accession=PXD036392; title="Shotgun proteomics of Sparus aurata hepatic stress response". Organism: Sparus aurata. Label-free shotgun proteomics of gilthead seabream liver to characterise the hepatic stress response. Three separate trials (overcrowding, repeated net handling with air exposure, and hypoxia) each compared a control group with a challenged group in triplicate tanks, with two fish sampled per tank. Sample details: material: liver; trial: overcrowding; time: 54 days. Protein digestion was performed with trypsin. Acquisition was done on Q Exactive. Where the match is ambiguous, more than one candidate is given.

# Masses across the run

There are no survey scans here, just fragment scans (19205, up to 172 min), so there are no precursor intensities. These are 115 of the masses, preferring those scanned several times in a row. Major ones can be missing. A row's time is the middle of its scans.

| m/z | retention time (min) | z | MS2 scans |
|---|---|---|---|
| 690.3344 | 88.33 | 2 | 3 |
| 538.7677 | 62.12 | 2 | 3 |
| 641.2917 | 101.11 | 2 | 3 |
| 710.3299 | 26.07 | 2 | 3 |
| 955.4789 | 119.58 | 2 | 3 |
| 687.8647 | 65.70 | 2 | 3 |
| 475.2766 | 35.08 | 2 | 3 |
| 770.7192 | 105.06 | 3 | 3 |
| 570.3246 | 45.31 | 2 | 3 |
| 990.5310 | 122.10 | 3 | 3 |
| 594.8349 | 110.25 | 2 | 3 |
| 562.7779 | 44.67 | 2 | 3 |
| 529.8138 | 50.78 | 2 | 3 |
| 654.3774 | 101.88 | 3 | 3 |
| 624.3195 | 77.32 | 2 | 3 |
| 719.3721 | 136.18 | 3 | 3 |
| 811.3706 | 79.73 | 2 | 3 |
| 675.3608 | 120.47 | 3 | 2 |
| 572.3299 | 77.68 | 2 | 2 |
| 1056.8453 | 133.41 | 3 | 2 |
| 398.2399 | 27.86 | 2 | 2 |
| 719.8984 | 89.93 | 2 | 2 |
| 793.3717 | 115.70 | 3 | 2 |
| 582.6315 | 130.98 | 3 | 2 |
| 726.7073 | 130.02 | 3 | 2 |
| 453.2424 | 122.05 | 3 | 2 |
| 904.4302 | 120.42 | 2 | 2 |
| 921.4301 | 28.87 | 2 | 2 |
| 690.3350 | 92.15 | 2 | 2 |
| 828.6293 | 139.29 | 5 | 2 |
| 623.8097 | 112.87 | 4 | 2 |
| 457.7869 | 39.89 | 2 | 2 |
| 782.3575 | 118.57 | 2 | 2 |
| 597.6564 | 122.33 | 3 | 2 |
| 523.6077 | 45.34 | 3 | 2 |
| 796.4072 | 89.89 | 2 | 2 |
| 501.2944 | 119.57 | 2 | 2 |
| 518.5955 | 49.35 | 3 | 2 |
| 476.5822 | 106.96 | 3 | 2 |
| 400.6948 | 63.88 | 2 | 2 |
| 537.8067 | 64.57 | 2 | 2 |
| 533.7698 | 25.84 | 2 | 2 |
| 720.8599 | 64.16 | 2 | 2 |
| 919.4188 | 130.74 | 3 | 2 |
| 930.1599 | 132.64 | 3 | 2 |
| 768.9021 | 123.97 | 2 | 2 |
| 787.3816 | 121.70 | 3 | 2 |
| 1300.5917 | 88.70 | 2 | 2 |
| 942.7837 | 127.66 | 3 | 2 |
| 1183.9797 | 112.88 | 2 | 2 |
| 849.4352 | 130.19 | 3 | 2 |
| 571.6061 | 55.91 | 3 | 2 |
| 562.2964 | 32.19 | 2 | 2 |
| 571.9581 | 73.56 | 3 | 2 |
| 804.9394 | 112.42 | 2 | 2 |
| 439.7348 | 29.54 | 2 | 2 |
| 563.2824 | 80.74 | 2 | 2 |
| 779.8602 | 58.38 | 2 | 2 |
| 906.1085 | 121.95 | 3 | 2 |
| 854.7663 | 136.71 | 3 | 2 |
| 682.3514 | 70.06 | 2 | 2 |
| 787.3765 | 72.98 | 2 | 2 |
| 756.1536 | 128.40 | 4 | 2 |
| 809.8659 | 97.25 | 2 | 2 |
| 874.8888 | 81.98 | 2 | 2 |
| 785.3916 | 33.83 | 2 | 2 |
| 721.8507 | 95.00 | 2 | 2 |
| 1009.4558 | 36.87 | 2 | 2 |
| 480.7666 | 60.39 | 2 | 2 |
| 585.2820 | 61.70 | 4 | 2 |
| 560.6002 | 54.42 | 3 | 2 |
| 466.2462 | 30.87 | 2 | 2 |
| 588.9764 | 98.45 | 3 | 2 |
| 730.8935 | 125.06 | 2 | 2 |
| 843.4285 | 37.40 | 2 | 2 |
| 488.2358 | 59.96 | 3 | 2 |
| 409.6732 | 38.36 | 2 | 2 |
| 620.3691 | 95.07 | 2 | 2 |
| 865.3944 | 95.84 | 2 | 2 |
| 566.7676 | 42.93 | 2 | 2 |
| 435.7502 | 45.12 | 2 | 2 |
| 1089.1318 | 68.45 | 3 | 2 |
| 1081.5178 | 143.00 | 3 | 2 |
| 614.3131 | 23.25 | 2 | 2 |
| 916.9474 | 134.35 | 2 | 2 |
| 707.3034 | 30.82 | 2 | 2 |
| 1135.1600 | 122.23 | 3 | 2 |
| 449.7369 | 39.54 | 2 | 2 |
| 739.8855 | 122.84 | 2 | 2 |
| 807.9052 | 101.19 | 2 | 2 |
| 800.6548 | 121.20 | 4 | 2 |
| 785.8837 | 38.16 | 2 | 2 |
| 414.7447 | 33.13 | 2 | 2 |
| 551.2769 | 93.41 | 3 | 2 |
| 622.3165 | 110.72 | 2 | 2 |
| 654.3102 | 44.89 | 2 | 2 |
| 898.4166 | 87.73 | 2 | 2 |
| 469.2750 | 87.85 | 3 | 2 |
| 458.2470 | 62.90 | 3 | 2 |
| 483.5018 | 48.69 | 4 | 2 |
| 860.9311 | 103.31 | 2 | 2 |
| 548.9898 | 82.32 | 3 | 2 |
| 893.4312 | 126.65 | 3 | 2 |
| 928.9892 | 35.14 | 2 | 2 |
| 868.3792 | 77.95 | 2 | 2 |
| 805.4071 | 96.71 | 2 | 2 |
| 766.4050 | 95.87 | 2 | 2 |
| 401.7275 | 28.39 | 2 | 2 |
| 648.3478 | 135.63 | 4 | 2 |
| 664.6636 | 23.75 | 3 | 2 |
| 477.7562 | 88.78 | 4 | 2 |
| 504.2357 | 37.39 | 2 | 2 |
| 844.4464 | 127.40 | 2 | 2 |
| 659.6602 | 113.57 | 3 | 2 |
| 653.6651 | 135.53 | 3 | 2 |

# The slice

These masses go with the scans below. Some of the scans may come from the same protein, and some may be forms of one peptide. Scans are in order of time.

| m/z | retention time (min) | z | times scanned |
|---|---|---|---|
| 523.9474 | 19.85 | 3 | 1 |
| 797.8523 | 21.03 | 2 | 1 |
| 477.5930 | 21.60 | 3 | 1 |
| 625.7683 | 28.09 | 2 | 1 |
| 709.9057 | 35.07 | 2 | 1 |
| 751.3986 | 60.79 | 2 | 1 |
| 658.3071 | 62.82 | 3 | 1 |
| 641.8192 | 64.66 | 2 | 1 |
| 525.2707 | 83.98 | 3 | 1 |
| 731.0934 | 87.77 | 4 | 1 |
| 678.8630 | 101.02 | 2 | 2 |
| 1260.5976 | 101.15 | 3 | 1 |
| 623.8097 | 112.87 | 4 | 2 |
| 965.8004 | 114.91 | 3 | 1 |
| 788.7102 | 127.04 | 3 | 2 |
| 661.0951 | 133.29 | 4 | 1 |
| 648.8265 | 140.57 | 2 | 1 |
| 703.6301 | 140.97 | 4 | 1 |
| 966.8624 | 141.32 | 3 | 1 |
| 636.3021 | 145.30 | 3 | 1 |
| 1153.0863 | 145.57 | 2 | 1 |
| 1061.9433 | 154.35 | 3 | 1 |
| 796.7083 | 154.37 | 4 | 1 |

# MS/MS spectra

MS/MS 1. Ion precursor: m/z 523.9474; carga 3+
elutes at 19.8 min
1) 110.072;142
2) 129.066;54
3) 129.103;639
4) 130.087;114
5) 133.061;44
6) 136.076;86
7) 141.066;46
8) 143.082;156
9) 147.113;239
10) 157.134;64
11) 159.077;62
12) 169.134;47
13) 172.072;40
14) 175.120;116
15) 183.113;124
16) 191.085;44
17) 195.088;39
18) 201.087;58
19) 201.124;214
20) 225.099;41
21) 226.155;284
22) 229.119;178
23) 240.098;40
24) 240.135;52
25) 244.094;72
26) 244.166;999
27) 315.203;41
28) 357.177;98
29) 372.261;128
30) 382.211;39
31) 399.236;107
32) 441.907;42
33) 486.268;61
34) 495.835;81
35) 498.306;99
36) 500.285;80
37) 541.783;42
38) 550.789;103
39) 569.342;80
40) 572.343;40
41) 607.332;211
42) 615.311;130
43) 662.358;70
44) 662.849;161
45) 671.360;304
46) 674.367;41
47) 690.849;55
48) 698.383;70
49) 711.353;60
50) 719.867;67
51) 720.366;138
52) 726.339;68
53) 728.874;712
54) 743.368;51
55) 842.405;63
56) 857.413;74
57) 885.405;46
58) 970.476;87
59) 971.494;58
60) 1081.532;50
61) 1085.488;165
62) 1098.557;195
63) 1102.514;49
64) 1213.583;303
Explained peaks:
mz,ion
147.113,y1
244.166,y2
372.261,y3
572.343,y5
486.268,y8++
550.789,y9++
607.332,y10++
671.360,y11++
728.874,y12++
229.119,b2
357.177,b3
129.103,y1-H2O
130.087,y1-NH3
226.155,y2-H2O
541.783,y9-H2O++
662.358,y11-H2O++
662.849,y11-NH3++
719.867,y12-H2O++
720.366,y12-NH3++
201.124,a2
201.087,AE internal
244.094,DQ internal
399.236,LER internal
Candidates:
- IDQLERENAEKPK (confidence 99%)
Protein: C1q domain-containing protein (A0A671X089)

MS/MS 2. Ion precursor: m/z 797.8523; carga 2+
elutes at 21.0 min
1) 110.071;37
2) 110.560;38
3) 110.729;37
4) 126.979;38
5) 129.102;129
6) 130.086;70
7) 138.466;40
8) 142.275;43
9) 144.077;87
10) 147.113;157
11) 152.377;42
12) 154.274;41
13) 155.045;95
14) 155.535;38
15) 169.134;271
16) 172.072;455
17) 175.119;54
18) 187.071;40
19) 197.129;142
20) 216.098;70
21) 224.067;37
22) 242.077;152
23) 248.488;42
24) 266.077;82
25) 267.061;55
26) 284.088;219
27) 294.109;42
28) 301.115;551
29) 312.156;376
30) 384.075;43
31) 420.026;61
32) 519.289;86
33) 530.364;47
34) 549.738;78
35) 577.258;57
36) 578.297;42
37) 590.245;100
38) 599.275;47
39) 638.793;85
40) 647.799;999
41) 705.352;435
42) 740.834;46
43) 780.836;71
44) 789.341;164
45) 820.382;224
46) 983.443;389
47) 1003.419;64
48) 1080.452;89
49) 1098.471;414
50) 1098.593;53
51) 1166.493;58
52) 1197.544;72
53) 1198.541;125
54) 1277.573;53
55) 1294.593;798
Explained peaks:
mz,ion
147.113,y1
519.289,y4
705.352,y6
820.382,y7
983.443,y8
1098.471,y9
549.738,y9++
1197.544,y10
599.275,y10++
1294.593,y11
647.799,y11++
740.834,y13++
172.072,b2
301.115,b3
129.102,y1-H2O
130.086,y1-NH3
1080.452,y9-H2O
1277.573,y11-NH3
638.793,y11-H2O++
155.045,b2-NH3
284.088,b3-NH3
144.077,a2
789.341,p-NH3++
169.134,PV-CO internal
187.071,GE internal
197.129,PV internal
312.156,PVD internal
590.245,PVDYD internal
Candidates:
- NGEPVDYDGERSEK (confidence 99%)
Protein: Protein disulfide-isomerase A4 (PDIA4, A0A671WKI0)

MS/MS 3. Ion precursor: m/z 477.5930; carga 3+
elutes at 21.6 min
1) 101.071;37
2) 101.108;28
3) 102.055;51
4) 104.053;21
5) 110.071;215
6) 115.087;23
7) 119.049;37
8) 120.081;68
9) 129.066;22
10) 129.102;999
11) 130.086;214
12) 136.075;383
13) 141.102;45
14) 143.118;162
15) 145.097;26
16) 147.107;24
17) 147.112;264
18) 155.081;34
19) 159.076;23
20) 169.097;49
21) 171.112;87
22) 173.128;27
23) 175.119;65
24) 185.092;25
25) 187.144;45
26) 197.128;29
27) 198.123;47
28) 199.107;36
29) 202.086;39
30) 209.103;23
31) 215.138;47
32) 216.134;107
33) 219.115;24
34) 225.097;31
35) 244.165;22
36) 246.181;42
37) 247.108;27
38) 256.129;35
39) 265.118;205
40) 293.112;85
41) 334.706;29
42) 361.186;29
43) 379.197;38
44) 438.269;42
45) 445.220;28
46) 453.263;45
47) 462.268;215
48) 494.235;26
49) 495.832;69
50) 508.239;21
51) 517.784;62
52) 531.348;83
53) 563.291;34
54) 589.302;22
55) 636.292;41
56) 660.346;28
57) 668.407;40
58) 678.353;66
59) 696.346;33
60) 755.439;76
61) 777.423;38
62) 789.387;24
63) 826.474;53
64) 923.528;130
Explained peaks:
mz,ion
147.112,y1
246.181,y2
531.348,y5
668.407,y6
334.706,y6++
755.439,y7
826.474,y8
923.528,y9
462.268,y9++
216.134,b2
379.197,b3
508.239,b4
129.102,y1-H2O
130.086,y1-NH3
453.263,y9-H2O++
517.784,y10-H2O++
198.123,b2-H2O
199.107,b2-NH3
361.186,b3-H2O
141.102,PA-CO internal
143.118,AV-CO internal
159.076,AS internal
169.097,PA internal
171.112,AV internal
187.144,TL-CO internal
197.128,TL-H2O internal
215.138,TL internal
225.097,SH internal
256.129,PAS internal
265.118,YE-CO internal
293.112,YE internal
494.235,PASHT internal
101.108,immonium K
102.055,immonium E
110.071,immonium H
136.075,immonium Y
Candidates:
- SKYEPASHTLAVK (confidence 99%)
Protein: Protein disulfide-isomerase A4 (PDIA4, A0A671WKI0)

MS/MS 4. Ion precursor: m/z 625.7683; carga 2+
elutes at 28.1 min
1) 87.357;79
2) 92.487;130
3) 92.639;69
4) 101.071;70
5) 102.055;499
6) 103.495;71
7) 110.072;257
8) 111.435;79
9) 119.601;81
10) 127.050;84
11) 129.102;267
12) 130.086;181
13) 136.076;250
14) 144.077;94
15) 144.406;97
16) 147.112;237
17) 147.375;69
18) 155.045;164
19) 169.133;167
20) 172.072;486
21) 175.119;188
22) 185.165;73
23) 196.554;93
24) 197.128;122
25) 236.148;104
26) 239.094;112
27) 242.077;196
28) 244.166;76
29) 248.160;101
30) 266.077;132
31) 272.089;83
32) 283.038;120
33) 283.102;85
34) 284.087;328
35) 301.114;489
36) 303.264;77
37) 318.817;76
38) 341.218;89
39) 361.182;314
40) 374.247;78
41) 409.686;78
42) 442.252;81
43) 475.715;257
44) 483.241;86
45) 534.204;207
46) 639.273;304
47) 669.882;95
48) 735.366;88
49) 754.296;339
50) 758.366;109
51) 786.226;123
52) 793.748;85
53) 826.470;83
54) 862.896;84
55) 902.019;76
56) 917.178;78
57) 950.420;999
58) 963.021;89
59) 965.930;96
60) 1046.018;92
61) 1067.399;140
Compared with scan 2, the neutral mass is about 344.17 Da lighter. Shared peaks include scan 2's b2 and b3. Shifted by that mass: that scan's y4 to 175.119 (y1 here), y6 to 361.182 (y3 here), y8 to 639.273 (y5 here), y9 to 754.296 (y6 here), y11 to 950.420 (y8 here).
Explained peaks:
mz,ion
175.119,y1
361.182,y3
639.273,y5
754.296,y6
950.420,y8
475.715,y8++
172.072,b2
301.114,b3
155.045,b2-NH3
283.102,b3-H2O
284.087,b3-NH3
144.077,a2
169.133,PV-CO internal
197.128,PV internal
102.055,immonium E
136.076,immonium Y
Candidates:
- NGEPVDYDGER (confidence 99%)
Protein: Protein disulfide-isomerase A4 (PDIA4, A0A671WKI0)

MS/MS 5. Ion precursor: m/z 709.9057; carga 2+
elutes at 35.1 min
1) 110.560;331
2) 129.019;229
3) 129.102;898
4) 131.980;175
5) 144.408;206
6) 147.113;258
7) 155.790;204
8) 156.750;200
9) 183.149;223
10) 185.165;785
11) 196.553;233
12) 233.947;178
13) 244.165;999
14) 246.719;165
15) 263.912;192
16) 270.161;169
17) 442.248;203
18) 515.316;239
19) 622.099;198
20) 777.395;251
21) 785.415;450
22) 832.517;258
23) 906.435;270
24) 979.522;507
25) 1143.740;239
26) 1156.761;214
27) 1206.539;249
Explained peaks:
mz,ion
147.113,y1
244.165,y2
979.522,b9
129.102,y1-H2O
Candidates:
- KVDSILEGHPVPK (confidence 90%)
Protein: Transketolase (TKT, A0A671VZ43)

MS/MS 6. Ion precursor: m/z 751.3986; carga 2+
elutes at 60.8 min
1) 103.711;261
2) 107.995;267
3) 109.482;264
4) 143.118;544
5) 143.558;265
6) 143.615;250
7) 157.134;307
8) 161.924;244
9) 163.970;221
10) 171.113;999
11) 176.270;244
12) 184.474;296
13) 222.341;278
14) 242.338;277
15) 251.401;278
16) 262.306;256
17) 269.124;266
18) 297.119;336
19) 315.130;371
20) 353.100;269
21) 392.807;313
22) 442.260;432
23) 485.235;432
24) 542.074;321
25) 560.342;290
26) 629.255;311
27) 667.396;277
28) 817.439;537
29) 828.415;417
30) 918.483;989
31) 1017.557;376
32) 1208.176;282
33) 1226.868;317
Explained peaks:
mz,ion
560.342,y5
817.439,y8
918.483,y9
1017.557,y10
171.113,b2
485.235,b6
143.118,a2
315.130,ADGA internal
Candidates:
- AVADGAVTAADLTQAK (confidence 90%)
Protein: Ubiquinol-cytochrome c reductase core protein 2b (UQCRC2, A0A671TUA6)

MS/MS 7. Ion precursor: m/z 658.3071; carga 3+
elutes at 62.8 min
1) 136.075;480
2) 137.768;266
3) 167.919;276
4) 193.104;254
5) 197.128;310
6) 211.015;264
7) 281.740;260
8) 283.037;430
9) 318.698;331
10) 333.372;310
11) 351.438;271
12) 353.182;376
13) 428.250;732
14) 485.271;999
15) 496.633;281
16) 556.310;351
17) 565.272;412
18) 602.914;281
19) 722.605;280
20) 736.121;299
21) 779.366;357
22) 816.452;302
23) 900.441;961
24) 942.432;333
Explained peaks:
mz,ion
428.250,y4
485.271,y5
556.310,y6
900.441,y9
565.272,b5
779.366,b7
942.432,b8
136.075,immonium Y
Candidates:
- EQHGIVDYMSEQAGPPSK (confidence 90%)
Protein: Protein disulfide-isomerase A4 (PDIA4, A0A671WKI0)

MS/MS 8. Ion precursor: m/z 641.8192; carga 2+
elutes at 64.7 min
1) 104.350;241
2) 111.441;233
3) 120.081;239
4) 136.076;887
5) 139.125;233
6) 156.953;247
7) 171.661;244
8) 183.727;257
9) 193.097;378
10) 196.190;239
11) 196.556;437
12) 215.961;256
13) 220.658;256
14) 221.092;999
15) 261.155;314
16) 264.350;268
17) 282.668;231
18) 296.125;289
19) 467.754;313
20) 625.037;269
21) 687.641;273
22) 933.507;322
Explained peaks:
mz,ion
261.155,y2
933.507,y8
221.092,b2
193.097,a2
120.081,immonium F
136.076,immonium Y
Candidates:
- YGEPSEVFINK (confidence 90%)
Protein: Splicing factor proline/glutamine-rich (sfpq, A0A671YVS8)

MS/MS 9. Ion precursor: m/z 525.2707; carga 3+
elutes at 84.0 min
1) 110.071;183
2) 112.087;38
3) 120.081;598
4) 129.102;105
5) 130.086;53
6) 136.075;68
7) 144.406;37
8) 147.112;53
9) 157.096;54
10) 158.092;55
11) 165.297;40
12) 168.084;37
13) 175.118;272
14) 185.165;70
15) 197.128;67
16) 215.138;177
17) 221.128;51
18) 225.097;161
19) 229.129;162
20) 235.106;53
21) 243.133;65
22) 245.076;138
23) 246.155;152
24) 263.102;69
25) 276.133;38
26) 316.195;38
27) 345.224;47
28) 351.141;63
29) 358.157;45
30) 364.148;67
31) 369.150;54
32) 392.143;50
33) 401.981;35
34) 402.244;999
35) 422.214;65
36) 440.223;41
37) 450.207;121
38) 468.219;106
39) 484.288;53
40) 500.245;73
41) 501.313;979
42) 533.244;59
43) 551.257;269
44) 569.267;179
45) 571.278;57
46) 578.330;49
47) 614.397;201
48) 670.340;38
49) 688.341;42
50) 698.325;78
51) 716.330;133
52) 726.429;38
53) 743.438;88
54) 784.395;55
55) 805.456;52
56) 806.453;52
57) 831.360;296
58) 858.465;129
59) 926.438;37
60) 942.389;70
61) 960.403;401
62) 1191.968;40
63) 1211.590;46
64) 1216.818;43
Explained peaks:
mz,ion
175.118,y1
246.155,y2
345.224,y3
402.244,y4
501.313,y5
614.397,y6
743.438,y7
858.465,y8
225.097,b2
369.150,b4
468.219,b5
569.267,b6
716.330,b7
831.360,b8
960.403,b9
158.092,y1-NH3
229.129,y2-NH3
484.288,y5-NH3
351.141,b4-H2O
450.207,b5-H2O
551.257,b6-H2O
276.133,b6-H2O++
698.325,b7-H2O
942.389,b9-H2O
440.223,a5
688.341,a7
129.102,VG-CO internal
157.096,VG internal
215.138,EI-CO internal
235.106,FD-CO internal
243.133,EI internal
245.076,DE internal
263.102,FD internal
358.157,DEI internal
364.148,TFD internal
392.143,FDE internal
110.071,immonium H
112.087,immonium R-NH3
120.081,immonium F
Candidates:
- HSGSVTFDEIVGVAR (confidence 99%)
Protein: Large ribosomal subunit protein uL11 (RPL12, A0A671X112)

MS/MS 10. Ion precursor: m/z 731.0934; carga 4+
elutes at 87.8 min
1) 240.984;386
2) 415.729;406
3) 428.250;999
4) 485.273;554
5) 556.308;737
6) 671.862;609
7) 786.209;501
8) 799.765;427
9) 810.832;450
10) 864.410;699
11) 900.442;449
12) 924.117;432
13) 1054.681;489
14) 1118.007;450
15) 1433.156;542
Compared with scan 7, the neutral mass is about 948.45 Da heavier. Shared peaks include scan 7's y4, y5, y6 and y9.
Explained peaks:
mz,ion
428.250,y4
485.273,y5
556.308,y6
900.442,y9
864.410,b15++
Candidates:
- VFDYNGPREQHGIVDYMSEQAGPPSK (confidence 60%)
- none of these (confidence 40%)
Protein: Protein disulfide-isomerase A4 (PDIA4, A0A671WKI0), if the peptide is right

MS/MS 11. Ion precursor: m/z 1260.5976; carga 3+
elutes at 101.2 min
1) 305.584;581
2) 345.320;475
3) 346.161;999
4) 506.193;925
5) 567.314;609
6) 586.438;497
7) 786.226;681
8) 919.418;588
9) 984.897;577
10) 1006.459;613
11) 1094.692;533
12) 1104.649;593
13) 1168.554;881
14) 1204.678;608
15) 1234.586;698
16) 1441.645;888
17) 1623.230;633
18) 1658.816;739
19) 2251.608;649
Explained peaks:
mz,ion
346.161,y3
506.193,y4
919.418,y8
1006.459,y9
1658.816,b16
567.314,b6-H2O
Candidates:
- EILGTAQSVGC(+57.02)TIDGRPPHDVIDDINSGKVEC(+57.02)PTE (confidence 60%)
- none of these (confidence 40%)
Protein: Large ribosomal subunit protein uL11 (RPL12, A0A671X112), if the peptide is right

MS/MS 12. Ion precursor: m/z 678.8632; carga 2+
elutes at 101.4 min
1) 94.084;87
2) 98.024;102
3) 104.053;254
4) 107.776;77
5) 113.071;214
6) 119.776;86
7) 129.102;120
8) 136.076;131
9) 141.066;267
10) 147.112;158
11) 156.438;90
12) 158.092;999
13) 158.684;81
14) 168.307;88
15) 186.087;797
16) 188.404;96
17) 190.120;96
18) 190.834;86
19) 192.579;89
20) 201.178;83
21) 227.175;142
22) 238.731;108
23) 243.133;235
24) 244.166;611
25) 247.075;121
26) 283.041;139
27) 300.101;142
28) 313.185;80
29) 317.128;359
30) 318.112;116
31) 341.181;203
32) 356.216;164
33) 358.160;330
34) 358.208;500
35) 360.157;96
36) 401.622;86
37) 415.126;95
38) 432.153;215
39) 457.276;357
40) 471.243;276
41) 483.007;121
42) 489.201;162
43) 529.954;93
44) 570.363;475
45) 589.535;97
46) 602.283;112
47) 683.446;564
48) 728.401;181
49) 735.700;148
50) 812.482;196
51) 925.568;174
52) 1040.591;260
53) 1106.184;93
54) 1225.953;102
Explained peaks:
mz,ion
147.112,y1
244.166,y2
358.208,y3
457.276,y4
570.363,y5
683.446,y6
812.482,y7
925.568,y8
1040.591,y9
186.087,b2
317.128,b3
432.153,b4
129.102,y1-H2O
341.181,y3-NH3
300.101,b3-NH3
415.126,b4-NH3
158.092,a2
227.175,II internal
243.133,LE internal
247.075,MD internal
318.112,AMD internal
356.216,LEI internal
358.160,DLE internal
360.157,MDL internal
471.243,DLEI internal
489.201,MDLE internal
104.053,immonium M
Candidates:
- NAMDLEIIVNPK (confidence 99%)
Protein: UTP--glucose-1-phosphate uridylyltransferase (UGP2, A0A671WT44)

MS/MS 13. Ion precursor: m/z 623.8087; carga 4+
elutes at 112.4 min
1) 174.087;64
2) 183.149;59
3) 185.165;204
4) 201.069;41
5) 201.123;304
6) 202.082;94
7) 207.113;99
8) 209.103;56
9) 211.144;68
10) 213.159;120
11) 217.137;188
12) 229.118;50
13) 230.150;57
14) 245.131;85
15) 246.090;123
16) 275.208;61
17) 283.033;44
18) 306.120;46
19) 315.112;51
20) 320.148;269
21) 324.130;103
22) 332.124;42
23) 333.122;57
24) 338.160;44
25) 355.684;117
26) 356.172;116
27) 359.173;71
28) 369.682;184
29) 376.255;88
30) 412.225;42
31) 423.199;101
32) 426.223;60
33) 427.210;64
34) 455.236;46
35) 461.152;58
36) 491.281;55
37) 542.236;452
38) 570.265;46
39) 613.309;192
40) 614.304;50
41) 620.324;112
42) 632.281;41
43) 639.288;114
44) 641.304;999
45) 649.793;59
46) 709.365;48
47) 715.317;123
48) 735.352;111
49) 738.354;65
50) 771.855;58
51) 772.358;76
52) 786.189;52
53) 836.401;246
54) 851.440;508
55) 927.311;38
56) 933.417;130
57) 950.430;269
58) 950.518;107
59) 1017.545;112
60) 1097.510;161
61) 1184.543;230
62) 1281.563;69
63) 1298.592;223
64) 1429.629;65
Explained peaks:
mz,ion
275.208,y2
376.255,y3
491.281,y4
620.324,y5
735.352,y6
836.401,y7
1097.510,y9
1184.543,y10
1298.592,y11
649.793,y11++
1429.629,y12
715.317,y12++
771.855,y13++
356.172,b3
427.210,b4
542.236,b5
641.304,b6
738.354,b7
369.682,b7++
851.440,b8
426.223,b8++
950.518,b9
359.173,y6-H2O++
933.417,y8-NH3
1281.563,y11-NH3
338.160,b3-H2O
613.309,a6
174.087,NS-CO internal
183.149,PL-CO internal
185.165,LV-CO internal
202.082,NS internal
209.103,HA internal
211.144,PL internal
213.159,LV internal
217.137,LM-CO internal
230.150,TK internal
245.131,LM internal
246.090,MN internal
315.112,MNS-H2O internal
324.130,HAD internal
333.122,MNS internal
423.199,HADV internal
461.152,TDED internal
772.358,y13++ 13C
Candidates:
- AFHADVPLVLMNSFNTDEDTKK (confidence 99%)
Protein: UTP--glucose-1-phosphate uridylyltransferase (UGP2, A0A671WT44)

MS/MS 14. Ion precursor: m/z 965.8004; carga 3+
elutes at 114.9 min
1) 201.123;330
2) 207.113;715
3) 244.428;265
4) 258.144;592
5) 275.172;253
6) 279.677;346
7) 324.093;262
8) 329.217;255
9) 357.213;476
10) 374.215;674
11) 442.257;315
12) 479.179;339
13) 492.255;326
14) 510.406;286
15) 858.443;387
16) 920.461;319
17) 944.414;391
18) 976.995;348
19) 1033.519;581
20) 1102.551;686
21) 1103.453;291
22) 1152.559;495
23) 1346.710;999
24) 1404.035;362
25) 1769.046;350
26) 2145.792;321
Explained peaks:
mz,ion
492.255,y4
374.215,y6++
1033.519,y17++
1152.559,y19++
479.179,b4
944.414,b8
207.113,a2
Candidates:
- SFEDITHNIETQEYQVVDVRPYGR (confidence 90%)
Protein: Sulfurtransferase (LOC115576048, A0A671WIK7)

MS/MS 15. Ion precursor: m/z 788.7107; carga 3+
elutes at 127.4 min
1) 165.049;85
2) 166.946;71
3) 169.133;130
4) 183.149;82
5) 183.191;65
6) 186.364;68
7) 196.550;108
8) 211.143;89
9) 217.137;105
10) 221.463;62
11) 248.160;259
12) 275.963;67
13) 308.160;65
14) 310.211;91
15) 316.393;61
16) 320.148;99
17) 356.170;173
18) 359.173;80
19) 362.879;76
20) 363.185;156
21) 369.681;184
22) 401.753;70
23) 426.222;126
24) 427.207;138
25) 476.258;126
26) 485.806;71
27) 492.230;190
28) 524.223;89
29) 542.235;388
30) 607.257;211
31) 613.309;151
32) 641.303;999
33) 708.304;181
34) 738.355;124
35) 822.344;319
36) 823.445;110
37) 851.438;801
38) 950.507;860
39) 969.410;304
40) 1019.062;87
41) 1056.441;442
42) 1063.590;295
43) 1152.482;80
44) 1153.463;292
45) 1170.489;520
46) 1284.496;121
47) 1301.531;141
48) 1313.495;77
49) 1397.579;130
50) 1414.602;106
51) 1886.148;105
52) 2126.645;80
Relative to scan 13, the neutral mass is about 128.10 Da lighter. Shared peaks include that scan's b4, b5, b6, b7, b7++, b8, b8++ and b9. Moved by the same mass: scan 13's y3 to 248.160 (y2 here), y4 to 363.185 (y3 here), y5 to 492.230 (y4 here), y6 to 607.257 (y5 here), y7 to 708.304 (y6 here).
Explained peaks:
mz,ion
248.160,y2
363.185,y3
492.230,y4
607.257,y5
708.304,y6
822.344,y7
969.410,y8
1056.441,y9
1170.489,y10
1301.531,y11
1414.602,y12
356.170,b3
427.207,b4
542.235,b5
641.303,b6
738.355,b7
369.681,b7++
851.438,b8
426.222,b8++
950.507,b9
1063.590,b10
1152.482,y10-H2O
1153.463,y10-NH3
1284.496,y11-NH3
1397.579,y12-NH3
524.223,b5-H2O
613.309,a6
823.445,a8
183.149,PL-CO internal
211.143,PL internal
310.211,VPL internal
359.173,LMN internal
Candidates:
- AFHADVPLVLMNSFNTDEDTK (confidence 99%)
Protein: UTP--glucose-1-phosphate uridylyltransferase (UGP2, A0A671WT44)

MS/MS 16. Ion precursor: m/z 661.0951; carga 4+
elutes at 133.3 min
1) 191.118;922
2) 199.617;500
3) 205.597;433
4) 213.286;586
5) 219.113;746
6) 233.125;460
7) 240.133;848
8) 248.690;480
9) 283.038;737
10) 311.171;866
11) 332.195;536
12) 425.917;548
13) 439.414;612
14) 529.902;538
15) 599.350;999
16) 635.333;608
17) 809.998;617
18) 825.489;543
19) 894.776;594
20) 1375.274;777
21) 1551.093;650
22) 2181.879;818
Explained peaks:
mz,ion
599.350,y7
219.113,b2
332.195,b3
191.118,a2
240.133,AAP internal
311.171,AAPA internal
Candidates:
- AFLADPSAFAVAAPAAAAESAAAPAAAAAK (confidence 60%)
- none of these (confidence 40%)
Protein: 60S acidic ribosomal protein P0 (RPLP0, A0A671TJZ8), if the peptide is right

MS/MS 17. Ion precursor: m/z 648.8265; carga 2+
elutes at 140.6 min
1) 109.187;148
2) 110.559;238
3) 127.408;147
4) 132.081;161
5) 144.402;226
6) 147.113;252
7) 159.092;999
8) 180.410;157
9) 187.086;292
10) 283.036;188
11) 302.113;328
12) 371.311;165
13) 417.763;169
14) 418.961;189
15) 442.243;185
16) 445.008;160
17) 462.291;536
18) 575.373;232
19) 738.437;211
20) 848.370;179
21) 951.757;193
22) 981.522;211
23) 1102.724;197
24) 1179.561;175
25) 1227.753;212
Explained peaks:
mz,ion
147.113,y1
462.291,y4
575.373,y5
738.437,y6
981.522,y8
159.092,immonium W
Candidates:
- (+42.01)-SWDQYITTLK (confidence 99%)
Protein: Profilin (LOC115578193, A0A671WUP5)

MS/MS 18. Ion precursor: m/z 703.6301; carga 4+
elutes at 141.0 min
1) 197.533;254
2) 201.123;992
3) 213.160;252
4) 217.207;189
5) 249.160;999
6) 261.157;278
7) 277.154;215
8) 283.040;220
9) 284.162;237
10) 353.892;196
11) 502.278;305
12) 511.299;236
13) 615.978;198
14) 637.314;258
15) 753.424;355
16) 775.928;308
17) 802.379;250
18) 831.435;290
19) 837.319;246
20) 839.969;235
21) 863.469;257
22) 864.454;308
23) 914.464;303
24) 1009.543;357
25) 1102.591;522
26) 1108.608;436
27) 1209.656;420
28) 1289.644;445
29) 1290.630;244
Explained peaks:
mz,ion
261.157,y2
511.299,y4
753.424,y6
1009.543,y8
1108.608,y9
1209.656,y10
775.928,y13++
201.123,b2
863.469,y7-H2O
864.454,y7-NH3
Candidates:
- SLISVRNENTFLDLTVQQIEHLNK (confidence 90%)
Protein: UTP--glucose-1-phosphate uridylyltransferase (UGP2, A0A671WT44)

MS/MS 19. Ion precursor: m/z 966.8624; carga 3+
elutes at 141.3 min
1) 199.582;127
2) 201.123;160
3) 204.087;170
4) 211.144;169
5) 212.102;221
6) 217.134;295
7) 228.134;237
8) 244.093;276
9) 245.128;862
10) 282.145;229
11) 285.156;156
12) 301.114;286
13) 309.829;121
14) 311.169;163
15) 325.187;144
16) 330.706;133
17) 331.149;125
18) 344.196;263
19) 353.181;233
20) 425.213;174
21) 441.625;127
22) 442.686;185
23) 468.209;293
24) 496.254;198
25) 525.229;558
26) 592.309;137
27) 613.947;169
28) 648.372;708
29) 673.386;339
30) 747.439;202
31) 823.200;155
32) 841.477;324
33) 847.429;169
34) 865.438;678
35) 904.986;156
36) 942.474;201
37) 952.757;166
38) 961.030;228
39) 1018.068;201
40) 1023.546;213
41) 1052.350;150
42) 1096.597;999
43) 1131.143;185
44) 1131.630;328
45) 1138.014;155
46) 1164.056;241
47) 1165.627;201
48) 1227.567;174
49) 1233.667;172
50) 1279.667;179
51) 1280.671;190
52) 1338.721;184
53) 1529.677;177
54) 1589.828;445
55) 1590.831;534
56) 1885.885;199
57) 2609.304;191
Explained peaks:
mz,ion
673.386,y7
841.477,y9
1096.597,y12
961.030,y20++
282.145,b3
353.181,b4
468.209,b5
525.229,b6
865.438,b9
847.429,b9-H2O
325.187,a4
244.093,GAD internal
285.156,GLN internal
301.114,GADG internal
Candidates:
- (-17.03)-QIGADGLNLLINNAAVNKPASPAPLSATGK (confidence 90%)
Protein: Zgc:158868 (zgc:158868, A0A671Y4L5)

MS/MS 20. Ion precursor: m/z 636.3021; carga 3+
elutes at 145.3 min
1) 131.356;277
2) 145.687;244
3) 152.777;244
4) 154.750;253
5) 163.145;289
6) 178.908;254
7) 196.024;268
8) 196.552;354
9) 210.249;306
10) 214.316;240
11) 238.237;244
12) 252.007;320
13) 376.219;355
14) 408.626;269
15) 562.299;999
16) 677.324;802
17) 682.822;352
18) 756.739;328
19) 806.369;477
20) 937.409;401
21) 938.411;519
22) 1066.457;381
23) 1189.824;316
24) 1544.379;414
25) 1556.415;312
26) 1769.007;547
Explained peaks:
mz,ion
376.219,y4
562.299,y5
677.324,y6
806.369,y7
937.409,y8
1066.457,y9
Candidates:
- MGPTEVLIEMEDWTGAK (confidence 90%)
Protein: Fibrinogen beta chain (fgb, A0A671UJ46)

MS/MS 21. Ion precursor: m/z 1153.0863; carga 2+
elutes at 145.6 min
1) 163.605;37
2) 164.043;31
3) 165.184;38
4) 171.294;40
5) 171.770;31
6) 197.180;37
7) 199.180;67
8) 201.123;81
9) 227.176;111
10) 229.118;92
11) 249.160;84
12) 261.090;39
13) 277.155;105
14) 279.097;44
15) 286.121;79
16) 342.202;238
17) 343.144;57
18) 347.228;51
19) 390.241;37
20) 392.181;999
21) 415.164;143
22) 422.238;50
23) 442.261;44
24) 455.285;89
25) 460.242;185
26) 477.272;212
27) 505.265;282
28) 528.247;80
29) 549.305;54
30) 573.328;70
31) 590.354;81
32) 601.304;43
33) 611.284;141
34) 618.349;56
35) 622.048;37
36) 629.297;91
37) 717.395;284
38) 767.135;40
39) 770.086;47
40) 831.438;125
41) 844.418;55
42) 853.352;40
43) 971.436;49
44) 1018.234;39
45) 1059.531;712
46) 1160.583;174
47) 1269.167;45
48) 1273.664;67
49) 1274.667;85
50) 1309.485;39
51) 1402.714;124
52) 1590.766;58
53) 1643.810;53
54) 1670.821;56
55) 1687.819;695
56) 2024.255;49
Explained peaks:
mz,ion
347.228,y3
549.305,y5
717.395,y7
831.438,y8
1059.531,y10
1160.583,y11
1273.664,y12
1402.714,y13
1590.766,y15
1687.819,y16
844.418,y16++
277.155,b2
392.181,b3
505.265,b4
618.349,b5
249.160,a2
477.272,a4
590.354,a5
199.180,LL-CO internal
201.123,SL internal
227.176,LL internal
229.118,DL internal
261.090,ME internal
279.097,YD internal
286.121,PGM internal
342.202,DLL internal
343.144,PMN internal
415.164,PGME internal
528.247,PGMEL internal
629.297,PGMELT internal
1274.667,y12 13C
Candidates:
- LYDLLPGMELTPMNPAAMSLK (confidence 99%)
Protein: APOBEC1 complementation factor (A1CF, A0A671WUU6)

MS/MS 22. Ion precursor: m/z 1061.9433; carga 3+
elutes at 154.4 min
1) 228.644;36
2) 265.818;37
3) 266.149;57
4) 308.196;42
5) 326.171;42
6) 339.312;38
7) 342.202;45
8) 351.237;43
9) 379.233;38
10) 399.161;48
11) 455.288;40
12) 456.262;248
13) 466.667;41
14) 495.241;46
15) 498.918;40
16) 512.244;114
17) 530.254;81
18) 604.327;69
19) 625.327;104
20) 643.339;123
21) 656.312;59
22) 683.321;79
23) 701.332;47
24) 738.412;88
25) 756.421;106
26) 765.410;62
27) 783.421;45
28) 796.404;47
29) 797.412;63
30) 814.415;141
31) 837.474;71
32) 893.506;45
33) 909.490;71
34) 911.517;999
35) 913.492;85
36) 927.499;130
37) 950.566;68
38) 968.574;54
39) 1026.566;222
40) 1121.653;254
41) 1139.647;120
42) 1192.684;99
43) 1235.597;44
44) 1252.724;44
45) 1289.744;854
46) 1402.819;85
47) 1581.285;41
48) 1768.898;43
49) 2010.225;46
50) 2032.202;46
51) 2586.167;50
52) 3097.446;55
Explained peaks:
mz,ion
604.327,y5
911.517,y8
456.262,y8++
1121.653,y10
1192.684,y11
1289.744,y12
1402.819,y13
701.332,b6
814.415,b7
927.499,b8
1026.566,b9
1139.647,b10
1252.724,b11
893.506,y8-H2O
326.171,b3-H2O
683.321,b6-H2O
796.404,b7-H2O
909.490,b8-H2O
266.149,PAP internal
308.196,PIP internal
342.202,DLL internal
379.233,LPAP internal
455.288,DLLL internal
Candidates:
- LTEEDLLLVLISGGGSALLPAPIPPISLQEK (confidence 90%)
Protein: Glycerate kinase (GLYCTK, A0A671W8V3)

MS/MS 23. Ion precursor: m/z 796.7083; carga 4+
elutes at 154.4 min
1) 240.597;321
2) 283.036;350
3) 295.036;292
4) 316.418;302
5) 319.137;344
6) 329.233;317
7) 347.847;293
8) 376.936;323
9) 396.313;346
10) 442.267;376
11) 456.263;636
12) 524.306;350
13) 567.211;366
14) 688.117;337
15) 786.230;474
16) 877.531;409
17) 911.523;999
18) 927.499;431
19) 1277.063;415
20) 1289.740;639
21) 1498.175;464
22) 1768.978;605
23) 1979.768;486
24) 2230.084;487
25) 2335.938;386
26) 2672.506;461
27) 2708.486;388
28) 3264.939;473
The same neutral mass as scan 22, in a different charge state and at about the same time. The peaks in common include that scan's b8, y8, y8++ and y12.
Explained peaks:
mz,ion
911.523,y8
456.263,y8++
1289.740,y12
927.499,b8
442.267,ISLQ internal
Candidates:
- LTEEDLLLVLISGGGSALLPAPIPPISLQEK (confidence 60%)
- none of these (confidence 40%)
Protein: Glycerate kinase (GLYCTK, A0A671W8V3), if the peptide is right

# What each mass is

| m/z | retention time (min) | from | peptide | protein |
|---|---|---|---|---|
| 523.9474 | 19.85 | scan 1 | IDQLERENAEKPK | C1q domain-containing protein (A0A671X089) |
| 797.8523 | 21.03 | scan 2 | NGEPVDYDGERSEK | PDIA4 |
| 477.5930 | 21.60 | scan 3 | SKYEPASHTLAVK | PDIA4 |
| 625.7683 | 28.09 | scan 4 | NGEPVDYDGER | PDIA4 |
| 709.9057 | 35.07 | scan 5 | KVDSILEGHPVPK | TKT |
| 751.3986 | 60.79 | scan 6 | AVADGAVTAADLTQAK | UQCRC2 |
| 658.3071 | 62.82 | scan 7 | EQHGIVDYMSEQAGPPSK | PDIA4 |
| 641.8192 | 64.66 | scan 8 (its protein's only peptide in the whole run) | YGEPSEVFINK | sfpq (rests on one peptide) |
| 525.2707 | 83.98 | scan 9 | HSGSVTFDEIVGVAR | RPL12 |
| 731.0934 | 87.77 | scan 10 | VFDYNGPREQHGIVDYMSEQAGPPSK (uncertain) | PDIA4, if the peptide is right |
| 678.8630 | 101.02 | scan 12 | NAMDLEIIVNPK | UGP2 |
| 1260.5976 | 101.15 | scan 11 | EILGTAQSVGC(+57.02)TIDGRPPHDVIDDINSGKVEC(+57.02)PTE (uncertain) | RPL12, if the peptide is right |
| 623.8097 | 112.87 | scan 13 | AFHADVPLVLMNSFNTDEDTKK | UGP2 |
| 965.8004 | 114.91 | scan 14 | SFEDITHNIETQEYQVVDVRPYGR | Sulfurtransferase (A0A671WIK7) |
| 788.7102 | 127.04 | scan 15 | AFHADVPLVLMNSFNTDEDTK | UGP2 |
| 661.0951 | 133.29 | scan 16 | AFLADPSAFAVAAPAAAAESAAAPAAAAAK (uncertain) | RPLP0, if the peptide is right |
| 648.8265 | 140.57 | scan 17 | (+42.01)-SWDQYITTLK | Profilin (A0A671WUP5) |
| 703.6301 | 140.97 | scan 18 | SLISVRNENTFLDLTVQQIEHLNK | UGP2 |
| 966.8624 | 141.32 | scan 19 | (-17.03)-QIGADGLNLLINNAAVNKPASPAPLSATGK | Zgc:158868 (A0A671Y4L5) |
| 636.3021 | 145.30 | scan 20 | MGPTEVLIEMEDWTGAK | fgb |
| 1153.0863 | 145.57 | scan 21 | LYDLLPGMELTPMNPAAMSLK | A1CF |
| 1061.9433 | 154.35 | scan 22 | LTEEDLLLVLISGGGSALLPAPIPPISLQEK | GLYCTK |
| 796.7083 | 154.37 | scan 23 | LTEEDLLLVLISGGGSALLPAPIPPISLQEK (uncertain) | GLYCTK, if the peptide is right |

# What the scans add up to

- Scans 2, 3, 4 and 7: 4 peptides of Protein disulfide-isomerase A4 (PDIA4, A0A671WKI0). These scans cover residues 140-153, 266-283 and 360-372 of its 640 residues. Scan 10 may belong here too.
- Scans 12, 13, 15 and 18: 4 peptides of UTP--glucose-1-phosphate uridylyltransferase (UGP2, A0A671WT44). These scans cover residues 126-171 and 344-355 of its 506 residues.